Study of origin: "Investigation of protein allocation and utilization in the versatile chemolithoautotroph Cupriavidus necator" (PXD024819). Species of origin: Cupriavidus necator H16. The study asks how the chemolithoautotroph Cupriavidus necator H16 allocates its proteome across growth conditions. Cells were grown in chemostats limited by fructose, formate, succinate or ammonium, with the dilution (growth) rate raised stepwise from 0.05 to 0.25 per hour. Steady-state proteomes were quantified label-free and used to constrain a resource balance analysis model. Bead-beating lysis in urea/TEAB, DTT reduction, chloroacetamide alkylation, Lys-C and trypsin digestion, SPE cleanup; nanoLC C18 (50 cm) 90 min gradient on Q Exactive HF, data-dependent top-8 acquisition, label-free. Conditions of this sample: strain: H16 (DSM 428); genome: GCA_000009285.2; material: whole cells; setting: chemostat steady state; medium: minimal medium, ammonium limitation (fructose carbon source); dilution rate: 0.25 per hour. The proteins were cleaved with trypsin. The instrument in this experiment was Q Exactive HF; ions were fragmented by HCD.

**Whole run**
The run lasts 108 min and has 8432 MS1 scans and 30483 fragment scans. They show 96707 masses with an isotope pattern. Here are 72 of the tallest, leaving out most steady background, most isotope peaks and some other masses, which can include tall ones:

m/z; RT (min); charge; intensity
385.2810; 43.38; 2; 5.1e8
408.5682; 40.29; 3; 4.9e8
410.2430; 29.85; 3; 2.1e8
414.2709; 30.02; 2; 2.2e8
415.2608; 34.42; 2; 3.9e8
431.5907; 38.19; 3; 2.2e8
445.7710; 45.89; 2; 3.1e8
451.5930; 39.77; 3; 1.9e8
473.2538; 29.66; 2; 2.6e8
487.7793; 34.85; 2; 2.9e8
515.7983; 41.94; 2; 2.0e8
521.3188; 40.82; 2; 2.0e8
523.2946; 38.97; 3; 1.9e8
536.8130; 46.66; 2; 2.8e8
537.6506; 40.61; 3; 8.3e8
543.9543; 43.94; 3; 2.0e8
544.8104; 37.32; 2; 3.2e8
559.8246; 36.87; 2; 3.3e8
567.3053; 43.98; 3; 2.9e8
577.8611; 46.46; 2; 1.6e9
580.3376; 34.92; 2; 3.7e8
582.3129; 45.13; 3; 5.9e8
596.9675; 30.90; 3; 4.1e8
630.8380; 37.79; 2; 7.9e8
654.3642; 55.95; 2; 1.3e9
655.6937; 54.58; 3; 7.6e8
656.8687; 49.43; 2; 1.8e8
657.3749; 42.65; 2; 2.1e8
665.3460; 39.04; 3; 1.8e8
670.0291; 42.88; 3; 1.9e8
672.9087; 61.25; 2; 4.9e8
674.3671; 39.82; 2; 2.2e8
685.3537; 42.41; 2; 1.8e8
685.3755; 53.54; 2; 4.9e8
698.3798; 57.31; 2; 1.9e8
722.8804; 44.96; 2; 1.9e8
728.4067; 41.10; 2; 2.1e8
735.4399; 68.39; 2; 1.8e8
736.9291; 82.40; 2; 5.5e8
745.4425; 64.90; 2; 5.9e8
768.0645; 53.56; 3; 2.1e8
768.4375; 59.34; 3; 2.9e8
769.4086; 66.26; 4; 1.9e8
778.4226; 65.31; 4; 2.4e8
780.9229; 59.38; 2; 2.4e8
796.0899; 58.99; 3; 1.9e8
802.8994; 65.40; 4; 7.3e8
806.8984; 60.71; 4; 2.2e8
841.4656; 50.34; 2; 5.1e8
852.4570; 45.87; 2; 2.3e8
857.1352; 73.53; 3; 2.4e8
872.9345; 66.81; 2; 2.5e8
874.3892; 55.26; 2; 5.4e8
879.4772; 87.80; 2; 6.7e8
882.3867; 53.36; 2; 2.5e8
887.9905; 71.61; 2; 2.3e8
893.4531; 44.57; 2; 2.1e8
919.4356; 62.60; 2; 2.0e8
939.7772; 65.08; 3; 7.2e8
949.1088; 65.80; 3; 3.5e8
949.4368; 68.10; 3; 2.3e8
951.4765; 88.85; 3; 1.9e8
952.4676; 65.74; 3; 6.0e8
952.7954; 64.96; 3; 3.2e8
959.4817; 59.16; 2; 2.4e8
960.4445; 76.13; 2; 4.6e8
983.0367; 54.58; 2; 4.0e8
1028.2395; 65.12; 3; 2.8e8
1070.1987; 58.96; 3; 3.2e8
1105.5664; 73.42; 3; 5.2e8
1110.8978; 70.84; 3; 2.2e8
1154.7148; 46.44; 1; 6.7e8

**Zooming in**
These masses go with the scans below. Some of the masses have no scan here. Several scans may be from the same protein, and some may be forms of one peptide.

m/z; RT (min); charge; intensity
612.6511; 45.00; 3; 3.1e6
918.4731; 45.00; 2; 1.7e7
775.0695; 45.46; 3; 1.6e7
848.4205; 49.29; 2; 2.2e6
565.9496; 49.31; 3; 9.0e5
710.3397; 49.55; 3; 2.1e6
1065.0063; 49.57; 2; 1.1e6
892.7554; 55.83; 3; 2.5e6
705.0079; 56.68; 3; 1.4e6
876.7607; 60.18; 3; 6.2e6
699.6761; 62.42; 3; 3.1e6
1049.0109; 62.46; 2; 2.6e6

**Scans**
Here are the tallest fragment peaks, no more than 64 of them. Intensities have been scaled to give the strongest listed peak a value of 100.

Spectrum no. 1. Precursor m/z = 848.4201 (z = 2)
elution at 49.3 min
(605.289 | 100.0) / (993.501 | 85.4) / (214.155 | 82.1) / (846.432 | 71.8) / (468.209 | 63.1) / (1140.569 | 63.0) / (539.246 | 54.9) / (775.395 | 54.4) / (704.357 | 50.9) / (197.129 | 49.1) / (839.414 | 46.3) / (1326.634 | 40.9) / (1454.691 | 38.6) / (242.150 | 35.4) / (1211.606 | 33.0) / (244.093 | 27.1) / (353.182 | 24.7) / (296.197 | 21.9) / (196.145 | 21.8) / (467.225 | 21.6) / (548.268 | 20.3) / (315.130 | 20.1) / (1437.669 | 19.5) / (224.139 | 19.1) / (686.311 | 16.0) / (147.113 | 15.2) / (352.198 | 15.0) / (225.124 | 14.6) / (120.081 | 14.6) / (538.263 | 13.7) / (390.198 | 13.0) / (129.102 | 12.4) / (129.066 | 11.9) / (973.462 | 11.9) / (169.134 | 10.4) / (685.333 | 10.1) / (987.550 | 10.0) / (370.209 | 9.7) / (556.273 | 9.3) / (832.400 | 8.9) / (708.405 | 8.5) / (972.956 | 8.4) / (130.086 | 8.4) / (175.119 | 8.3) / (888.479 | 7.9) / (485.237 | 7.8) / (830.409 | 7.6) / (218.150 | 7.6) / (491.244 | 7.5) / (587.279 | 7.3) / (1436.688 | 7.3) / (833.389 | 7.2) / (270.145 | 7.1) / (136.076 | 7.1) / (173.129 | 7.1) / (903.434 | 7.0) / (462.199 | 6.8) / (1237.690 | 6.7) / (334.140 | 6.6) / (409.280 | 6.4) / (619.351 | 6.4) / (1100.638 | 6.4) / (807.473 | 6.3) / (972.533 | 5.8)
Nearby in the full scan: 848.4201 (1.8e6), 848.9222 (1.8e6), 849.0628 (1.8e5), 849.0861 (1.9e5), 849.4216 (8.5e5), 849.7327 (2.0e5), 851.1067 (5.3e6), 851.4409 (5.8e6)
Best match: QIQDAFFAAVGGTNEK (prob. 0.99)
What each peak is:
ion	m/z
y1	147.113
y3	390.198
y4	491.244
y5	548.268
y6	605.289
y7	704.357
y8	775.395
y9	846.432
y10	993.501
y11	1140.569
y12	1211.606
y13	1326.634
y14	1454.691
b2	242.150
b3	370.209
b4	485.237
b5	556.273
y1-18	129.102
y1-17	130.086
y6-18	587.279
y14-18	1436.688
y14-17	1437.669
b2-18	224.139
b2-17	225.124
b3-18	352.198
b3-17	353.182
b4-18	467.225
b4-17	468.209
b5-18	538.263
b5-17	539.246
b6-18	685.333
b6-17	686.311
b7-18	832.400
b7-17	833.389
b8-18	903.434
a2	214.155
parent-18^2+	839.414
QD internal	244.093
QDA internal	315.130
DAF internal	334.140
QDAF internal	462.199
imm F	120.081

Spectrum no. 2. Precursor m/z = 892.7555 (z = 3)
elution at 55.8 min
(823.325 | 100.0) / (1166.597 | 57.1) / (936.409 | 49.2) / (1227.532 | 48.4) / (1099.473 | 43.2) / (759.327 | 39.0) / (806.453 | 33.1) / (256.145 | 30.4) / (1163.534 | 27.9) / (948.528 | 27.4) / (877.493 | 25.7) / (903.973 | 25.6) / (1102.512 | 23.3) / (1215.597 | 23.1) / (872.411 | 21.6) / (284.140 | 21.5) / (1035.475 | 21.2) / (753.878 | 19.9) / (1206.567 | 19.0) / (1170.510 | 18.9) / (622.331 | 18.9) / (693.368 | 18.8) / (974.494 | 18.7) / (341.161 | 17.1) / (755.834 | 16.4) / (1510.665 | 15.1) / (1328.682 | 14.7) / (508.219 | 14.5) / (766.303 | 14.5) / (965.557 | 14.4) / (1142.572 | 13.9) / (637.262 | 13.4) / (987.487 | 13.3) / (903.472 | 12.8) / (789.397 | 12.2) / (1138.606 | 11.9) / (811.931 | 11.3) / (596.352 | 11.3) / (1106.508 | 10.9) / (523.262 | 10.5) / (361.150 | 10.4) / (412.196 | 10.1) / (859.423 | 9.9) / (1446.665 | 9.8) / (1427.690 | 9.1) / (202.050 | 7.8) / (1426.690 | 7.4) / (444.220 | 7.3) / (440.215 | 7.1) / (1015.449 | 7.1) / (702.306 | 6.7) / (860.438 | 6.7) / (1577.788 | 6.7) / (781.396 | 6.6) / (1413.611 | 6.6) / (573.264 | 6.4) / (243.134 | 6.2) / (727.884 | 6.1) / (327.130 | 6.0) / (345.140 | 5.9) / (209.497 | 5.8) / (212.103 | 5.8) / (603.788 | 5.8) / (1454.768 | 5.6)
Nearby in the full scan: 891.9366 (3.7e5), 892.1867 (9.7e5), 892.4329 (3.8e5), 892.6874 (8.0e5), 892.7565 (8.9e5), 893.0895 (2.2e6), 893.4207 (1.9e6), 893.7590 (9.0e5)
Best match: GNTIHVAIAAW[Dioxidation]PWGAYLGEEGM[Oxidation]ER (prob. 0.90)
What each peak is:
ion	m/z
y4	508.219
y5	637.262
y6	766.303
y7	823.325
y8	936.409
y9	1099.473
y10	1170.510
y11	1227.532
y12	1413.611
y13	1510.665
y13^2+	755.834
b5	523.262
b6	622.331
b7	693.368
b8	806.453
b9	877.493
b10	948.528
b11	1166.597
b14^2+	753.878
b15	1577.788
b15^2+	789.397
y4-64	444.220
y5-64	573.264
y6-64	702.306
y7-64	759.327
y8-64	872.411
y9-64	1035.475
y10-64	1106.508
y11-64	1163.534
y13-64	1446.665
a11	1138.606
PW-28 internal	256.145
PW internal	284.140
PWG internal	341.161
AAW[Dioxidation] internal	361.150
PWGA internal	412.196

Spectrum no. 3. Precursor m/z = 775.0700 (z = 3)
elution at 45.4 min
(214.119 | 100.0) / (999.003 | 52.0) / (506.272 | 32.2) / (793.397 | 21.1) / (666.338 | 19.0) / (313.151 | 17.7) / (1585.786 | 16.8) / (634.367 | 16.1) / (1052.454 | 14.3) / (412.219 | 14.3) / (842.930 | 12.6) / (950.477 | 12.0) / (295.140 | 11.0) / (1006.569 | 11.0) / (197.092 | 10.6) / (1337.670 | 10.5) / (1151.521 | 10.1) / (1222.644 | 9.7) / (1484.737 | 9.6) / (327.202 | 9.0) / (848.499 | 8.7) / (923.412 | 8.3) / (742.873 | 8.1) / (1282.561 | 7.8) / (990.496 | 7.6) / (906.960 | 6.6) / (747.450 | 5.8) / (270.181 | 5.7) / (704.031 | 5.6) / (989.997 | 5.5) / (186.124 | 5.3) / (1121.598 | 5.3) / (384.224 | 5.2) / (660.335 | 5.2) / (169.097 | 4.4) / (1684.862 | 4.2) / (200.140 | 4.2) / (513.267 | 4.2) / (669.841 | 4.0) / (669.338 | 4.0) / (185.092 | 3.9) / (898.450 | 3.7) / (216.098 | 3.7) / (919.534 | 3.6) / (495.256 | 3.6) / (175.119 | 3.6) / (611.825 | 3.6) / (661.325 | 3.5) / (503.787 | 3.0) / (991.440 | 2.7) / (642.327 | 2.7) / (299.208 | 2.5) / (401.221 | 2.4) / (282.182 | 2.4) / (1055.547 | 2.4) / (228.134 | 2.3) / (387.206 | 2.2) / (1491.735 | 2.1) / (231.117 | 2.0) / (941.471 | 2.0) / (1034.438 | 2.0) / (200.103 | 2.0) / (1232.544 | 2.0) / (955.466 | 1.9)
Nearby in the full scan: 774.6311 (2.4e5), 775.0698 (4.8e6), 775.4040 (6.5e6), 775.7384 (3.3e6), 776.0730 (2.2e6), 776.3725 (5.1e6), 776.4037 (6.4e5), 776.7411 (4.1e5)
Best match: VNIPSQVTFDTDSATIKPSFR (prob. 0.99)
What each peak is:
ion	m/z
y1	175.119
y4	506.272
y5	634.367
y6	747.450
y7	848.499
y8	919.534
y9	1006.569
y9^2+	503.787
y10	1121.598
y11	1222.644
y11^2+	611.825
y12	1337.670
y12^2+	669.338
y13	1484.737
y13^2+	742.873
y14	1585.786
y14^2+	793.397
y15	1684.862
y15^2+	842.930
y16^2+	906.960
y17^2+	950.477
y18^2+	999.003
y18^3+	666.338
y19^2+	1055.547
y19^3+	704.031
b2	214.119
b3	327.202
y12-18^2+	660.335
y16-17^2+	898.450
y17-18^2+	941.471
y18-18^2+	989.997
y18-17^2+	990.496
b2-17	197.092
a2	186.124
a3	299.208
PS internal	185.092
NI-28 internal	200.140
SQ internal	216.098
NI internal	228.134
PSQ-18 internal	295.140
PSQ internal	313.151
NIPS internal	412.219
PSQVT internal	513.267
y12^2+ M+1	669.841

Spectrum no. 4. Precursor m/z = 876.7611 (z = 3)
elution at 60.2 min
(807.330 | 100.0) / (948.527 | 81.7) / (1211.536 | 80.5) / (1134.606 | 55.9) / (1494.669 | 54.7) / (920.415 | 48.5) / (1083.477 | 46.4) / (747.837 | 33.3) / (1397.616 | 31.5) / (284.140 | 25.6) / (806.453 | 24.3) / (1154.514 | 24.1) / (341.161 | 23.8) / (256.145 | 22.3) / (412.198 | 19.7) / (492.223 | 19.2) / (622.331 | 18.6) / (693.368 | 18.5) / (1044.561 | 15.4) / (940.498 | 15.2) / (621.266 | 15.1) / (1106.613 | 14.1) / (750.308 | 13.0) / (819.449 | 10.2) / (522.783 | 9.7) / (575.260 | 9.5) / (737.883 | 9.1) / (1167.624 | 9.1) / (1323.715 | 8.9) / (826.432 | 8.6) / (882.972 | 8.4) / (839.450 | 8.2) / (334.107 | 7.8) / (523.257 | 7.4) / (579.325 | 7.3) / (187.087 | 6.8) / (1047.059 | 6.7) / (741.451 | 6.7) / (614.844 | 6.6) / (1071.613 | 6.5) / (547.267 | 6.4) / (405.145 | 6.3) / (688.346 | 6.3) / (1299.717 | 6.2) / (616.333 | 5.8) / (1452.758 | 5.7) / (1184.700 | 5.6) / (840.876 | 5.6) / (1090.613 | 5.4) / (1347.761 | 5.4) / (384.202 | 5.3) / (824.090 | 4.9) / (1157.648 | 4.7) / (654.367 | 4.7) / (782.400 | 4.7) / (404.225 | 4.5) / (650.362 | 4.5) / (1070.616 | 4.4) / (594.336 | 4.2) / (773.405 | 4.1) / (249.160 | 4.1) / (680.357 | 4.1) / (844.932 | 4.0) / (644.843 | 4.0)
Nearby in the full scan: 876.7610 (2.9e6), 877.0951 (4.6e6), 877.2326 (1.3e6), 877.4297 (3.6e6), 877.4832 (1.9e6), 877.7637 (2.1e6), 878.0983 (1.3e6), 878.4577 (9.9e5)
Against scan 2, the neutral mass is about 47.98 Da lighter. Recurring here: scan 2's b6, b7, b8 and b10.
Best match: GNTIHVAIAAWPWGAYLGEEGMER (prob. 0.99)
What each peak is:
ion	m/z
y4	492.223
y5	621.266
y6	750.308
y7	807.330
y8	920.415
y9	1083.477
y10	1154.514
y11	1211.536
y12	1397.616
y13	1494.669
y13^2+	747.837
y14^2+	840.876
b6	622.331
b7	693.368
b8	806.453
b10	948.527
b11	1134.606
b12^2+	616.333
b14^2+	737.883
b15^2+	773.405
a6	594.336
a11	1106.613
WP-28 internal	256.145
WP internal	284.140
PWG internal	341.161
PWGA internal	412.198
PWGAY internal	575.260
PWGAYL internal	688.346
Likely also present: DM[Oxidation]AAYIESLPGDLVLK (2+), giving b3 334.107, b4 405.145, y7 741.451, y10 1070.616

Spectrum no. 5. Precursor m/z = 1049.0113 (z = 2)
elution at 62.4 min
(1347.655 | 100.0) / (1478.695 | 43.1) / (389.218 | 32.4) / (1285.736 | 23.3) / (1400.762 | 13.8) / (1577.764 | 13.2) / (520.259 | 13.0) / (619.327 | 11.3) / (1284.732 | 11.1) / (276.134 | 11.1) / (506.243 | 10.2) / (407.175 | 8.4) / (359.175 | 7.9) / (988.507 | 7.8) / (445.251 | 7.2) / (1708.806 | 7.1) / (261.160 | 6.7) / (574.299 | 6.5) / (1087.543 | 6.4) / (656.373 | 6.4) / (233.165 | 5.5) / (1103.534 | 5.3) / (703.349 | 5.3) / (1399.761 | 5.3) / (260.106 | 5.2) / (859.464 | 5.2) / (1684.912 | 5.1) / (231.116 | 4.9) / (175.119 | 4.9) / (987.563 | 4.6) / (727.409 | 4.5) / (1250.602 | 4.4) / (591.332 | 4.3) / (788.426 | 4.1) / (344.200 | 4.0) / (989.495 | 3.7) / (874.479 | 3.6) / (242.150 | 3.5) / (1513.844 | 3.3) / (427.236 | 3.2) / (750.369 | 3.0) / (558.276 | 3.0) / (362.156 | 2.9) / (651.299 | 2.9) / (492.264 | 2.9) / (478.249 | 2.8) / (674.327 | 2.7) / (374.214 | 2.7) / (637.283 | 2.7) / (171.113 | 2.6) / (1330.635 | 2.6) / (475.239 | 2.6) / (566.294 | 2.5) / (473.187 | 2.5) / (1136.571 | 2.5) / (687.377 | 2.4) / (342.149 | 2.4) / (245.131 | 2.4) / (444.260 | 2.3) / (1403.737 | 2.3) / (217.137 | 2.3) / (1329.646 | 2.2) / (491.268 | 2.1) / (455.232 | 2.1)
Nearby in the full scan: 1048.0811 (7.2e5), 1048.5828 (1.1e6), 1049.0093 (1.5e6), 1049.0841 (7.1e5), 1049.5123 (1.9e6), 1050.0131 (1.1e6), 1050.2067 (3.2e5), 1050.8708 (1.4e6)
Best match: IFQMVMPFDEATLEAAQR (prob. 0.99)
What each peak is:
ion	m/z
y1	175.119
y3	374.214
y4	445.251
y5	574.299
y6	687.377
y7	788.426
y8	859.464
y9	988.507
y10	1103.534
y11	1250.602
y12	1347.655
y12^2+	674.327
y13	1478.695
y14	1577.764
y15	1708.806
b2	261.160
b3	389.218
b4	520.259
b5	619.327
b6	750.369
y12-18	1329.646
y12-17	1330.635
a2	233.165
a4	492.264
a5	591.332
MV internal	231.116
QM internal	260.106
FQ internal	276.134
QMV internal	359.175
MVM internal	362.156
FQM internal	407.175
VMPF internal	475.239
FQMV internal	506.243
Likely also present: VALQGNIDPTVLFAPEAAIR (2+), giving b2 171.113, y6 656.373, y7 727.409, y8 874.479, y9 987.563, y12 1284.732, y13 1399.761

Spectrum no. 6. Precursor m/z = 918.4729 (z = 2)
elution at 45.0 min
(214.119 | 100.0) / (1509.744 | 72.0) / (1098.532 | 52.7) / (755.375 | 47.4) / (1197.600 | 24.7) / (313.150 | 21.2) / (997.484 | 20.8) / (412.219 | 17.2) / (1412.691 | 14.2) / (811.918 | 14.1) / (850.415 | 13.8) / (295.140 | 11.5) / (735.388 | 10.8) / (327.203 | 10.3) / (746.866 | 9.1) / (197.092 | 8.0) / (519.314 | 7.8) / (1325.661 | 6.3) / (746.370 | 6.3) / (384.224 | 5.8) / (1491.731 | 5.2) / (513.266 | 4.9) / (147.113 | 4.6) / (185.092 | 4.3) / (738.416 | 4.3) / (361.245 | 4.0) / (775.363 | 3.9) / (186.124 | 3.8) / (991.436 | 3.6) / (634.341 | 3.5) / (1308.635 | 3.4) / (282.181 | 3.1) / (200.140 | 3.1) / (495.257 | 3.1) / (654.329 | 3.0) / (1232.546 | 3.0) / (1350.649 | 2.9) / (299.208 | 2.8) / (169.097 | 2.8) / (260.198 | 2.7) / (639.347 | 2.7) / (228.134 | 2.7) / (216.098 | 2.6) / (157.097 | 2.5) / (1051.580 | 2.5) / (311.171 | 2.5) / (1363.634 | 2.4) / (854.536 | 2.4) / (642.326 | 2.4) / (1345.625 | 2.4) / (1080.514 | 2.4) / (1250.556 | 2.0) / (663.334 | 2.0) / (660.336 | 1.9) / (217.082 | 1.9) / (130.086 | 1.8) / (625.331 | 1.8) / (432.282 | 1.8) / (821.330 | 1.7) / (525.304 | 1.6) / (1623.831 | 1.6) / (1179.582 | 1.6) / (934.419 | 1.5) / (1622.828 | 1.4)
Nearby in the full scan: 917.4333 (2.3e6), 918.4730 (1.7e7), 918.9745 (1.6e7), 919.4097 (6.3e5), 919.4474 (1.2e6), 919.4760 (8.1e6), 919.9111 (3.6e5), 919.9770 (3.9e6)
Relative to scan 3, the neutral mass is about 487.26 Da lighter. The peaks in common include scan 3's b2 and b3. Moved by the same mass: that scan's y5 to 147.113 (y1 here), y6 to 260.198 (y2 here), y7 to 361.245 (y3 here), y8 to 432.282 (y4 here), y9 to 519.314 (y5 here).
Best match: VNIPSQVTFDTDSATIK (prob. 0.99)
What each peak is:
ion	m/z
y1	147.113
y2	260.198
y3	361.245
y4	432.282
y5	519.314
y6	634.341
y7	735.388
y8	850.415
y9	997.484
y10	1098.532
y11	1197.600
y12	1325.661
y12^2+	663.334
y13	1412.691
y14	1509.744
y14^2+	755.375
y15	1622.828
y15^2+	811.918
b2	214.119
b3	327.203
b6	639.347
b7	738.416
y1-17	130.086
y10-18	1080.514
y11-18	1179.582
y12-17	1308.635
y12-18^2+	654.329
y14-18	1491.731
y14-18^2+	746.370
y14-17^2+	746.866
b2-17	197.092
a2	186.124
a3	299.208
PS-28 internal	157.097
PS internal	185.092
NI-28 internal	200.140
SQ internal	216.098
DT internal	217.082
NI internal	228.134
PSQ-18 internal	295.140
PSQ internal	313.150
NIPS internal	412.219
PSQVT internal	513.266
PSQVTF internal	660.336
y15 M+1	1623.831

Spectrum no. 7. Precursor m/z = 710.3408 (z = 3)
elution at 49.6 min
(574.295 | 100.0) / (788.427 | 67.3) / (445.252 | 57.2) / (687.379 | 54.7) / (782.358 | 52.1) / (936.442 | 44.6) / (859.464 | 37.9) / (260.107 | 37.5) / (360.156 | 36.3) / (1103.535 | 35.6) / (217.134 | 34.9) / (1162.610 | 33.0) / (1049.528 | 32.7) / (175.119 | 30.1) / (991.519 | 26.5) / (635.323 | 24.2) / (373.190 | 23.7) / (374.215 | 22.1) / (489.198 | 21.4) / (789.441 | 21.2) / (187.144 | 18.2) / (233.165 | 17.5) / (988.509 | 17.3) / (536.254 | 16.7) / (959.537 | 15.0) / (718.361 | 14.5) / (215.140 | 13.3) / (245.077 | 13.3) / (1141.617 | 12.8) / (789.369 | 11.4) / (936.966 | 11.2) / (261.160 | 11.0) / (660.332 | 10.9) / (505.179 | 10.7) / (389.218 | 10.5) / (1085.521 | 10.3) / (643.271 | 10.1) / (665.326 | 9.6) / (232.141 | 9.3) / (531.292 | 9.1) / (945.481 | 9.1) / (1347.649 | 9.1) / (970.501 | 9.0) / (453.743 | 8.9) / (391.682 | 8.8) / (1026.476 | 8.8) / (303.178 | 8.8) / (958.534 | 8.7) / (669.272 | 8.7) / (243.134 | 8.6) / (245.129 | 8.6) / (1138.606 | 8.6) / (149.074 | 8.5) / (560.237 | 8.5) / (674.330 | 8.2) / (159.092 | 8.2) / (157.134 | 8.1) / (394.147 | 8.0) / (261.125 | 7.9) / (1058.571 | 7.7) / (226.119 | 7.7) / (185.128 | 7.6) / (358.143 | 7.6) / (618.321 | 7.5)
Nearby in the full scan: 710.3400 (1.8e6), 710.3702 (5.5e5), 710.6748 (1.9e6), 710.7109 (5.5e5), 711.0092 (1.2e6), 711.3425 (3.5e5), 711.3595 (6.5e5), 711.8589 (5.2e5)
Relative to scan 5, this peptide measures about 31.99 Da heavier. Recurring here: that scan's y5, y6, y7, y8, y9, y10, y12 and y12^2+. Shifted by that mass: that scan's b6 to 782.358.
Best match: IFQM[Oxidation]VM[Oxidation]PFDEATLEAAQR (prob. 0.99)
What each peak is:
ion	m/z
y1	175.119
y2	303.178
y3	374.215
y4	445.252
y5	574.295
y6	687.379
y7	788.427
y8	859.464
y9	988.509
y10	1103.535
y12	1347.649
y12^2+	674.330
b2	261.160
b3	389.218
b4	536.254
b5	635.323
b6	782.358
b8	1026.476
y9-18	970.501
y10-18	1085.521
y12-18^2+	665.326
b6-64	718.361
a2	233.165
TL-28 internal	187.144
TL internal	215.140
PF-28 internal	217.134
LE internal	243.134
DE internal	245.077
PF internal	245.129
PFD internal	360.156
M[Oxidation]VM[Oxidation] internal	394.147
PFDE internal	489.198
PFDEA internal	560.237

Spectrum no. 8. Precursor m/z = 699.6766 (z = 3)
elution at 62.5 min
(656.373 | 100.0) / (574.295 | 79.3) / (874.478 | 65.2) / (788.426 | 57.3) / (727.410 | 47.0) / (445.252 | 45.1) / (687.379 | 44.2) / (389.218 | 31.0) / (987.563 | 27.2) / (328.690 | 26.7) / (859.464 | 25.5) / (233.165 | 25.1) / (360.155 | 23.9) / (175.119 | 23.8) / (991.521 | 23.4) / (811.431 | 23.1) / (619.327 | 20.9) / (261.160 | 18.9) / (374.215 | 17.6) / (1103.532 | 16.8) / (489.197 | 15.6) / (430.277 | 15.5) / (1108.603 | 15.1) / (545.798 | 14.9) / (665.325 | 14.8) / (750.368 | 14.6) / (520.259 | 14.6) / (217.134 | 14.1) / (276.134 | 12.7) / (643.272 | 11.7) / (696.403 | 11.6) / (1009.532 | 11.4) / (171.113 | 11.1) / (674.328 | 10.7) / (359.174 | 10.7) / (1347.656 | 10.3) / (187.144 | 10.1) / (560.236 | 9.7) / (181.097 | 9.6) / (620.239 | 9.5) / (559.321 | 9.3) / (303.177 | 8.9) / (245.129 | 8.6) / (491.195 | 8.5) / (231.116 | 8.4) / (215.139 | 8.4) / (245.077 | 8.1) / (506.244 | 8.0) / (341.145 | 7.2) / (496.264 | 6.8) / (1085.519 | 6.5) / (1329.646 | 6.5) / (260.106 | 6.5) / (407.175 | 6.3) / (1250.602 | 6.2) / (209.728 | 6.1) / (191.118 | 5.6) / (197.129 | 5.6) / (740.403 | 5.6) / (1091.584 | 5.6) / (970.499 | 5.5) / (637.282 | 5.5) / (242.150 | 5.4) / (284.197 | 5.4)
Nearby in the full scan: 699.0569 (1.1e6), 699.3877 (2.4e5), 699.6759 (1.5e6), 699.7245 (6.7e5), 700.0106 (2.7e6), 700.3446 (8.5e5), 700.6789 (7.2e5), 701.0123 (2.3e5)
Same neutral mass as scan 5, at another charge and at about the same time. The peaks in common include that scan's y5, y6, y7, y8, y10, y11, y12 and y12^2+.
Best match: IFQMVMPFDEATLEAAQR (prob. 0.99)
What each peak is:
ion	m/z
y1	175.119
y2	303.177
y3	374.215
y4	445.252
y5	574.295
y6	687.379
y7	788.426
y8	859.464
y10	1103.532
y11	1250.602
y12	1347.656
y12^2+	674.328
b2	261.160
b3	389.218
b4	520.259
b5	619.327
b6	750.368
y9-18	970.499
y10-18	1085.519
y12-18	1329.646
y12-18^2+	665.325
a2	233.165
TL-28 internal	187.144
TL-18 internal	197.129
TL internal	215.139
PF-28 internal	217.134
MV internal	231.116
DE internal	245.077
PF internal	245.129
QM internal	260.106
FQ internal	276.134
QMV internal	359.174
PFD internal	360.155
FQM internal	407.175
PFDE internal	489.197
MPFD internal	491.195
FQMV internal	506.244
PFDEA internal	560.236
Likely also present: VALQGNIDPTVLFAPEAAIR (3+), giving b2 171.113, b3 284.197, y4 430.277, y5 559.321, y6 656.373, b7 696.403, y7 727.410, b8 811.431, y8 874.478, y9 987.563, b10 1009.532, b11 1108.603

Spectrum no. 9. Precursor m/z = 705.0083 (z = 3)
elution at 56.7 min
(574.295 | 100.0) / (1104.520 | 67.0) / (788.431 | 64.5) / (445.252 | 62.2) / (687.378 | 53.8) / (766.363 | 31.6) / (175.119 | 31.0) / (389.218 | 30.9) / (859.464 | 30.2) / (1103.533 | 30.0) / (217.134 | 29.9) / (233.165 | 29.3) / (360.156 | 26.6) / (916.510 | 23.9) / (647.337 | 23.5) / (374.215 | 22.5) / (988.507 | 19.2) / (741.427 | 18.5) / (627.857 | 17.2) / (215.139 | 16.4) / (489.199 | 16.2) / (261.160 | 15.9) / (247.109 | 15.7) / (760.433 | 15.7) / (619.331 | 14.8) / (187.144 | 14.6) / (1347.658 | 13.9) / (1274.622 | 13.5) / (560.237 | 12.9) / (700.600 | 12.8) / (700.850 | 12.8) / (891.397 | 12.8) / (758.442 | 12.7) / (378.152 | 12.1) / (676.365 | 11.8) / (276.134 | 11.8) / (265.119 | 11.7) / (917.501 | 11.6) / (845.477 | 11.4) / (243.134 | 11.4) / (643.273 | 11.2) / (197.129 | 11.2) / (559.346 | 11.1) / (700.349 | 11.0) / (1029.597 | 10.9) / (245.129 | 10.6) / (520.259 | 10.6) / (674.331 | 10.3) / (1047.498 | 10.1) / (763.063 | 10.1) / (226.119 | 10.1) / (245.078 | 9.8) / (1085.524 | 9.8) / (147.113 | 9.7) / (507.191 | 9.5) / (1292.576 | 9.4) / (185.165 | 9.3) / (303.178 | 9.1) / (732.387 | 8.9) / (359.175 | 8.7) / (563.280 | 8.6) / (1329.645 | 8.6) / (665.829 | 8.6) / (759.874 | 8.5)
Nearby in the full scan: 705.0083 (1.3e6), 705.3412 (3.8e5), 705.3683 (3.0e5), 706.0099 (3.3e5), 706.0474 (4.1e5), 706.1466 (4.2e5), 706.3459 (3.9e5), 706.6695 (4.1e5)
Relative to scan 7, the neutral mass is about 16.00 Da lighter. Shared peaks include that scan's y5, y6, y7, y8, y9, y10, y12 and y12^2+. Shifted by that mass: scan 7's b4 to 520.259, b5 to 619.331, b6 to 766.363.
Best match: IFQMVM[Oxidation]PFDEATLEAAQR (prob. 0.99)
What each peak is:
ion	m/z
y1	175.119
y2	303.178
y3	374.215
y4	445.252
y5	574.295
y6	687.378
y7	788.431
y8	859.464
y9	988.507
y10	1103.533
y12	1347.658
y12^2+	674.331
b2	261.160
b3	389.218
b4	520.259
b5	619.331
b6	766.363
y10-18	1085.524
y12-18	1329.645
a2	233.165
TL-28 internal	187.144
TL-18 internal	197.129
TL internal	215.139
PF-28 internal	217.134
LE internal	243.134
DE internal	245.078
PF internal	245.129
FQ internal	276.134
QMV internal	359.175
PFD internal	360.156
MVM[Oxidation] internal	378.152
PFDE internal	489.199
M[Oxidation]PFD internal	507.191
PFDEA internal	560.237

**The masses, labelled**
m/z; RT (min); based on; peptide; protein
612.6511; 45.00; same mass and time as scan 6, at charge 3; VNIPSQVTFDTDSATIK; OmpA family protein (Q0K7K1)
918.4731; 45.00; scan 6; VNIPSQVTFDTDSATIK; OmpA family protein (Q0K7K1)
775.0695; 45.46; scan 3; VNIPSQVTFDTDSATIKPSFR; OmpA family protein (Q0K7K1)
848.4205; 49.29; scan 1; QIQDAFFAAVGGTNEK; ilvE
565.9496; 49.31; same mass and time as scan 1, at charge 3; QIQDAFFAAVGGTNEK; ilvE
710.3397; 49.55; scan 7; IFQM[Oxidation]VM[Oxidation]PFDEATLEAAQR; ilvE
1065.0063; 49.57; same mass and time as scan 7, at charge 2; IFQM[Oxidation]VM[Oxidation]PFDEATLEAAQR; ilvE
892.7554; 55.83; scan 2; GNTIHVAIAAW[Dioxidation]PWGAYLGEEGM[Oxidation]ER; ilvE
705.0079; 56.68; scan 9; IFQMVM[Oxidation]PFDEATLEAAQR; ilvE
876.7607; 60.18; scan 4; GNTIHVAIAAWPWGAYLGEEGMER; ilvE
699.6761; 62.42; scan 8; IFQMVMPFDEATLEAAQR; ilvE
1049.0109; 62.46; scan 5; IFQMVMPFDEATLEAAQR; ilvE

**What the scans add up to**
- Scans 1, 2, 4, 5, 7, 8 and 9: 3 peptides of Branched-chain-amino-acid aminotransferase (ilvE, Q0KE61). These scans cover residues 68-85, 115-138 and 283-298 of its 306 residues.
- Scans 3 and 6: 2 peptides of OmpA family protein (H16_A2944, Q0K7K1). These scans cover residues 99-119 of its 212 residues.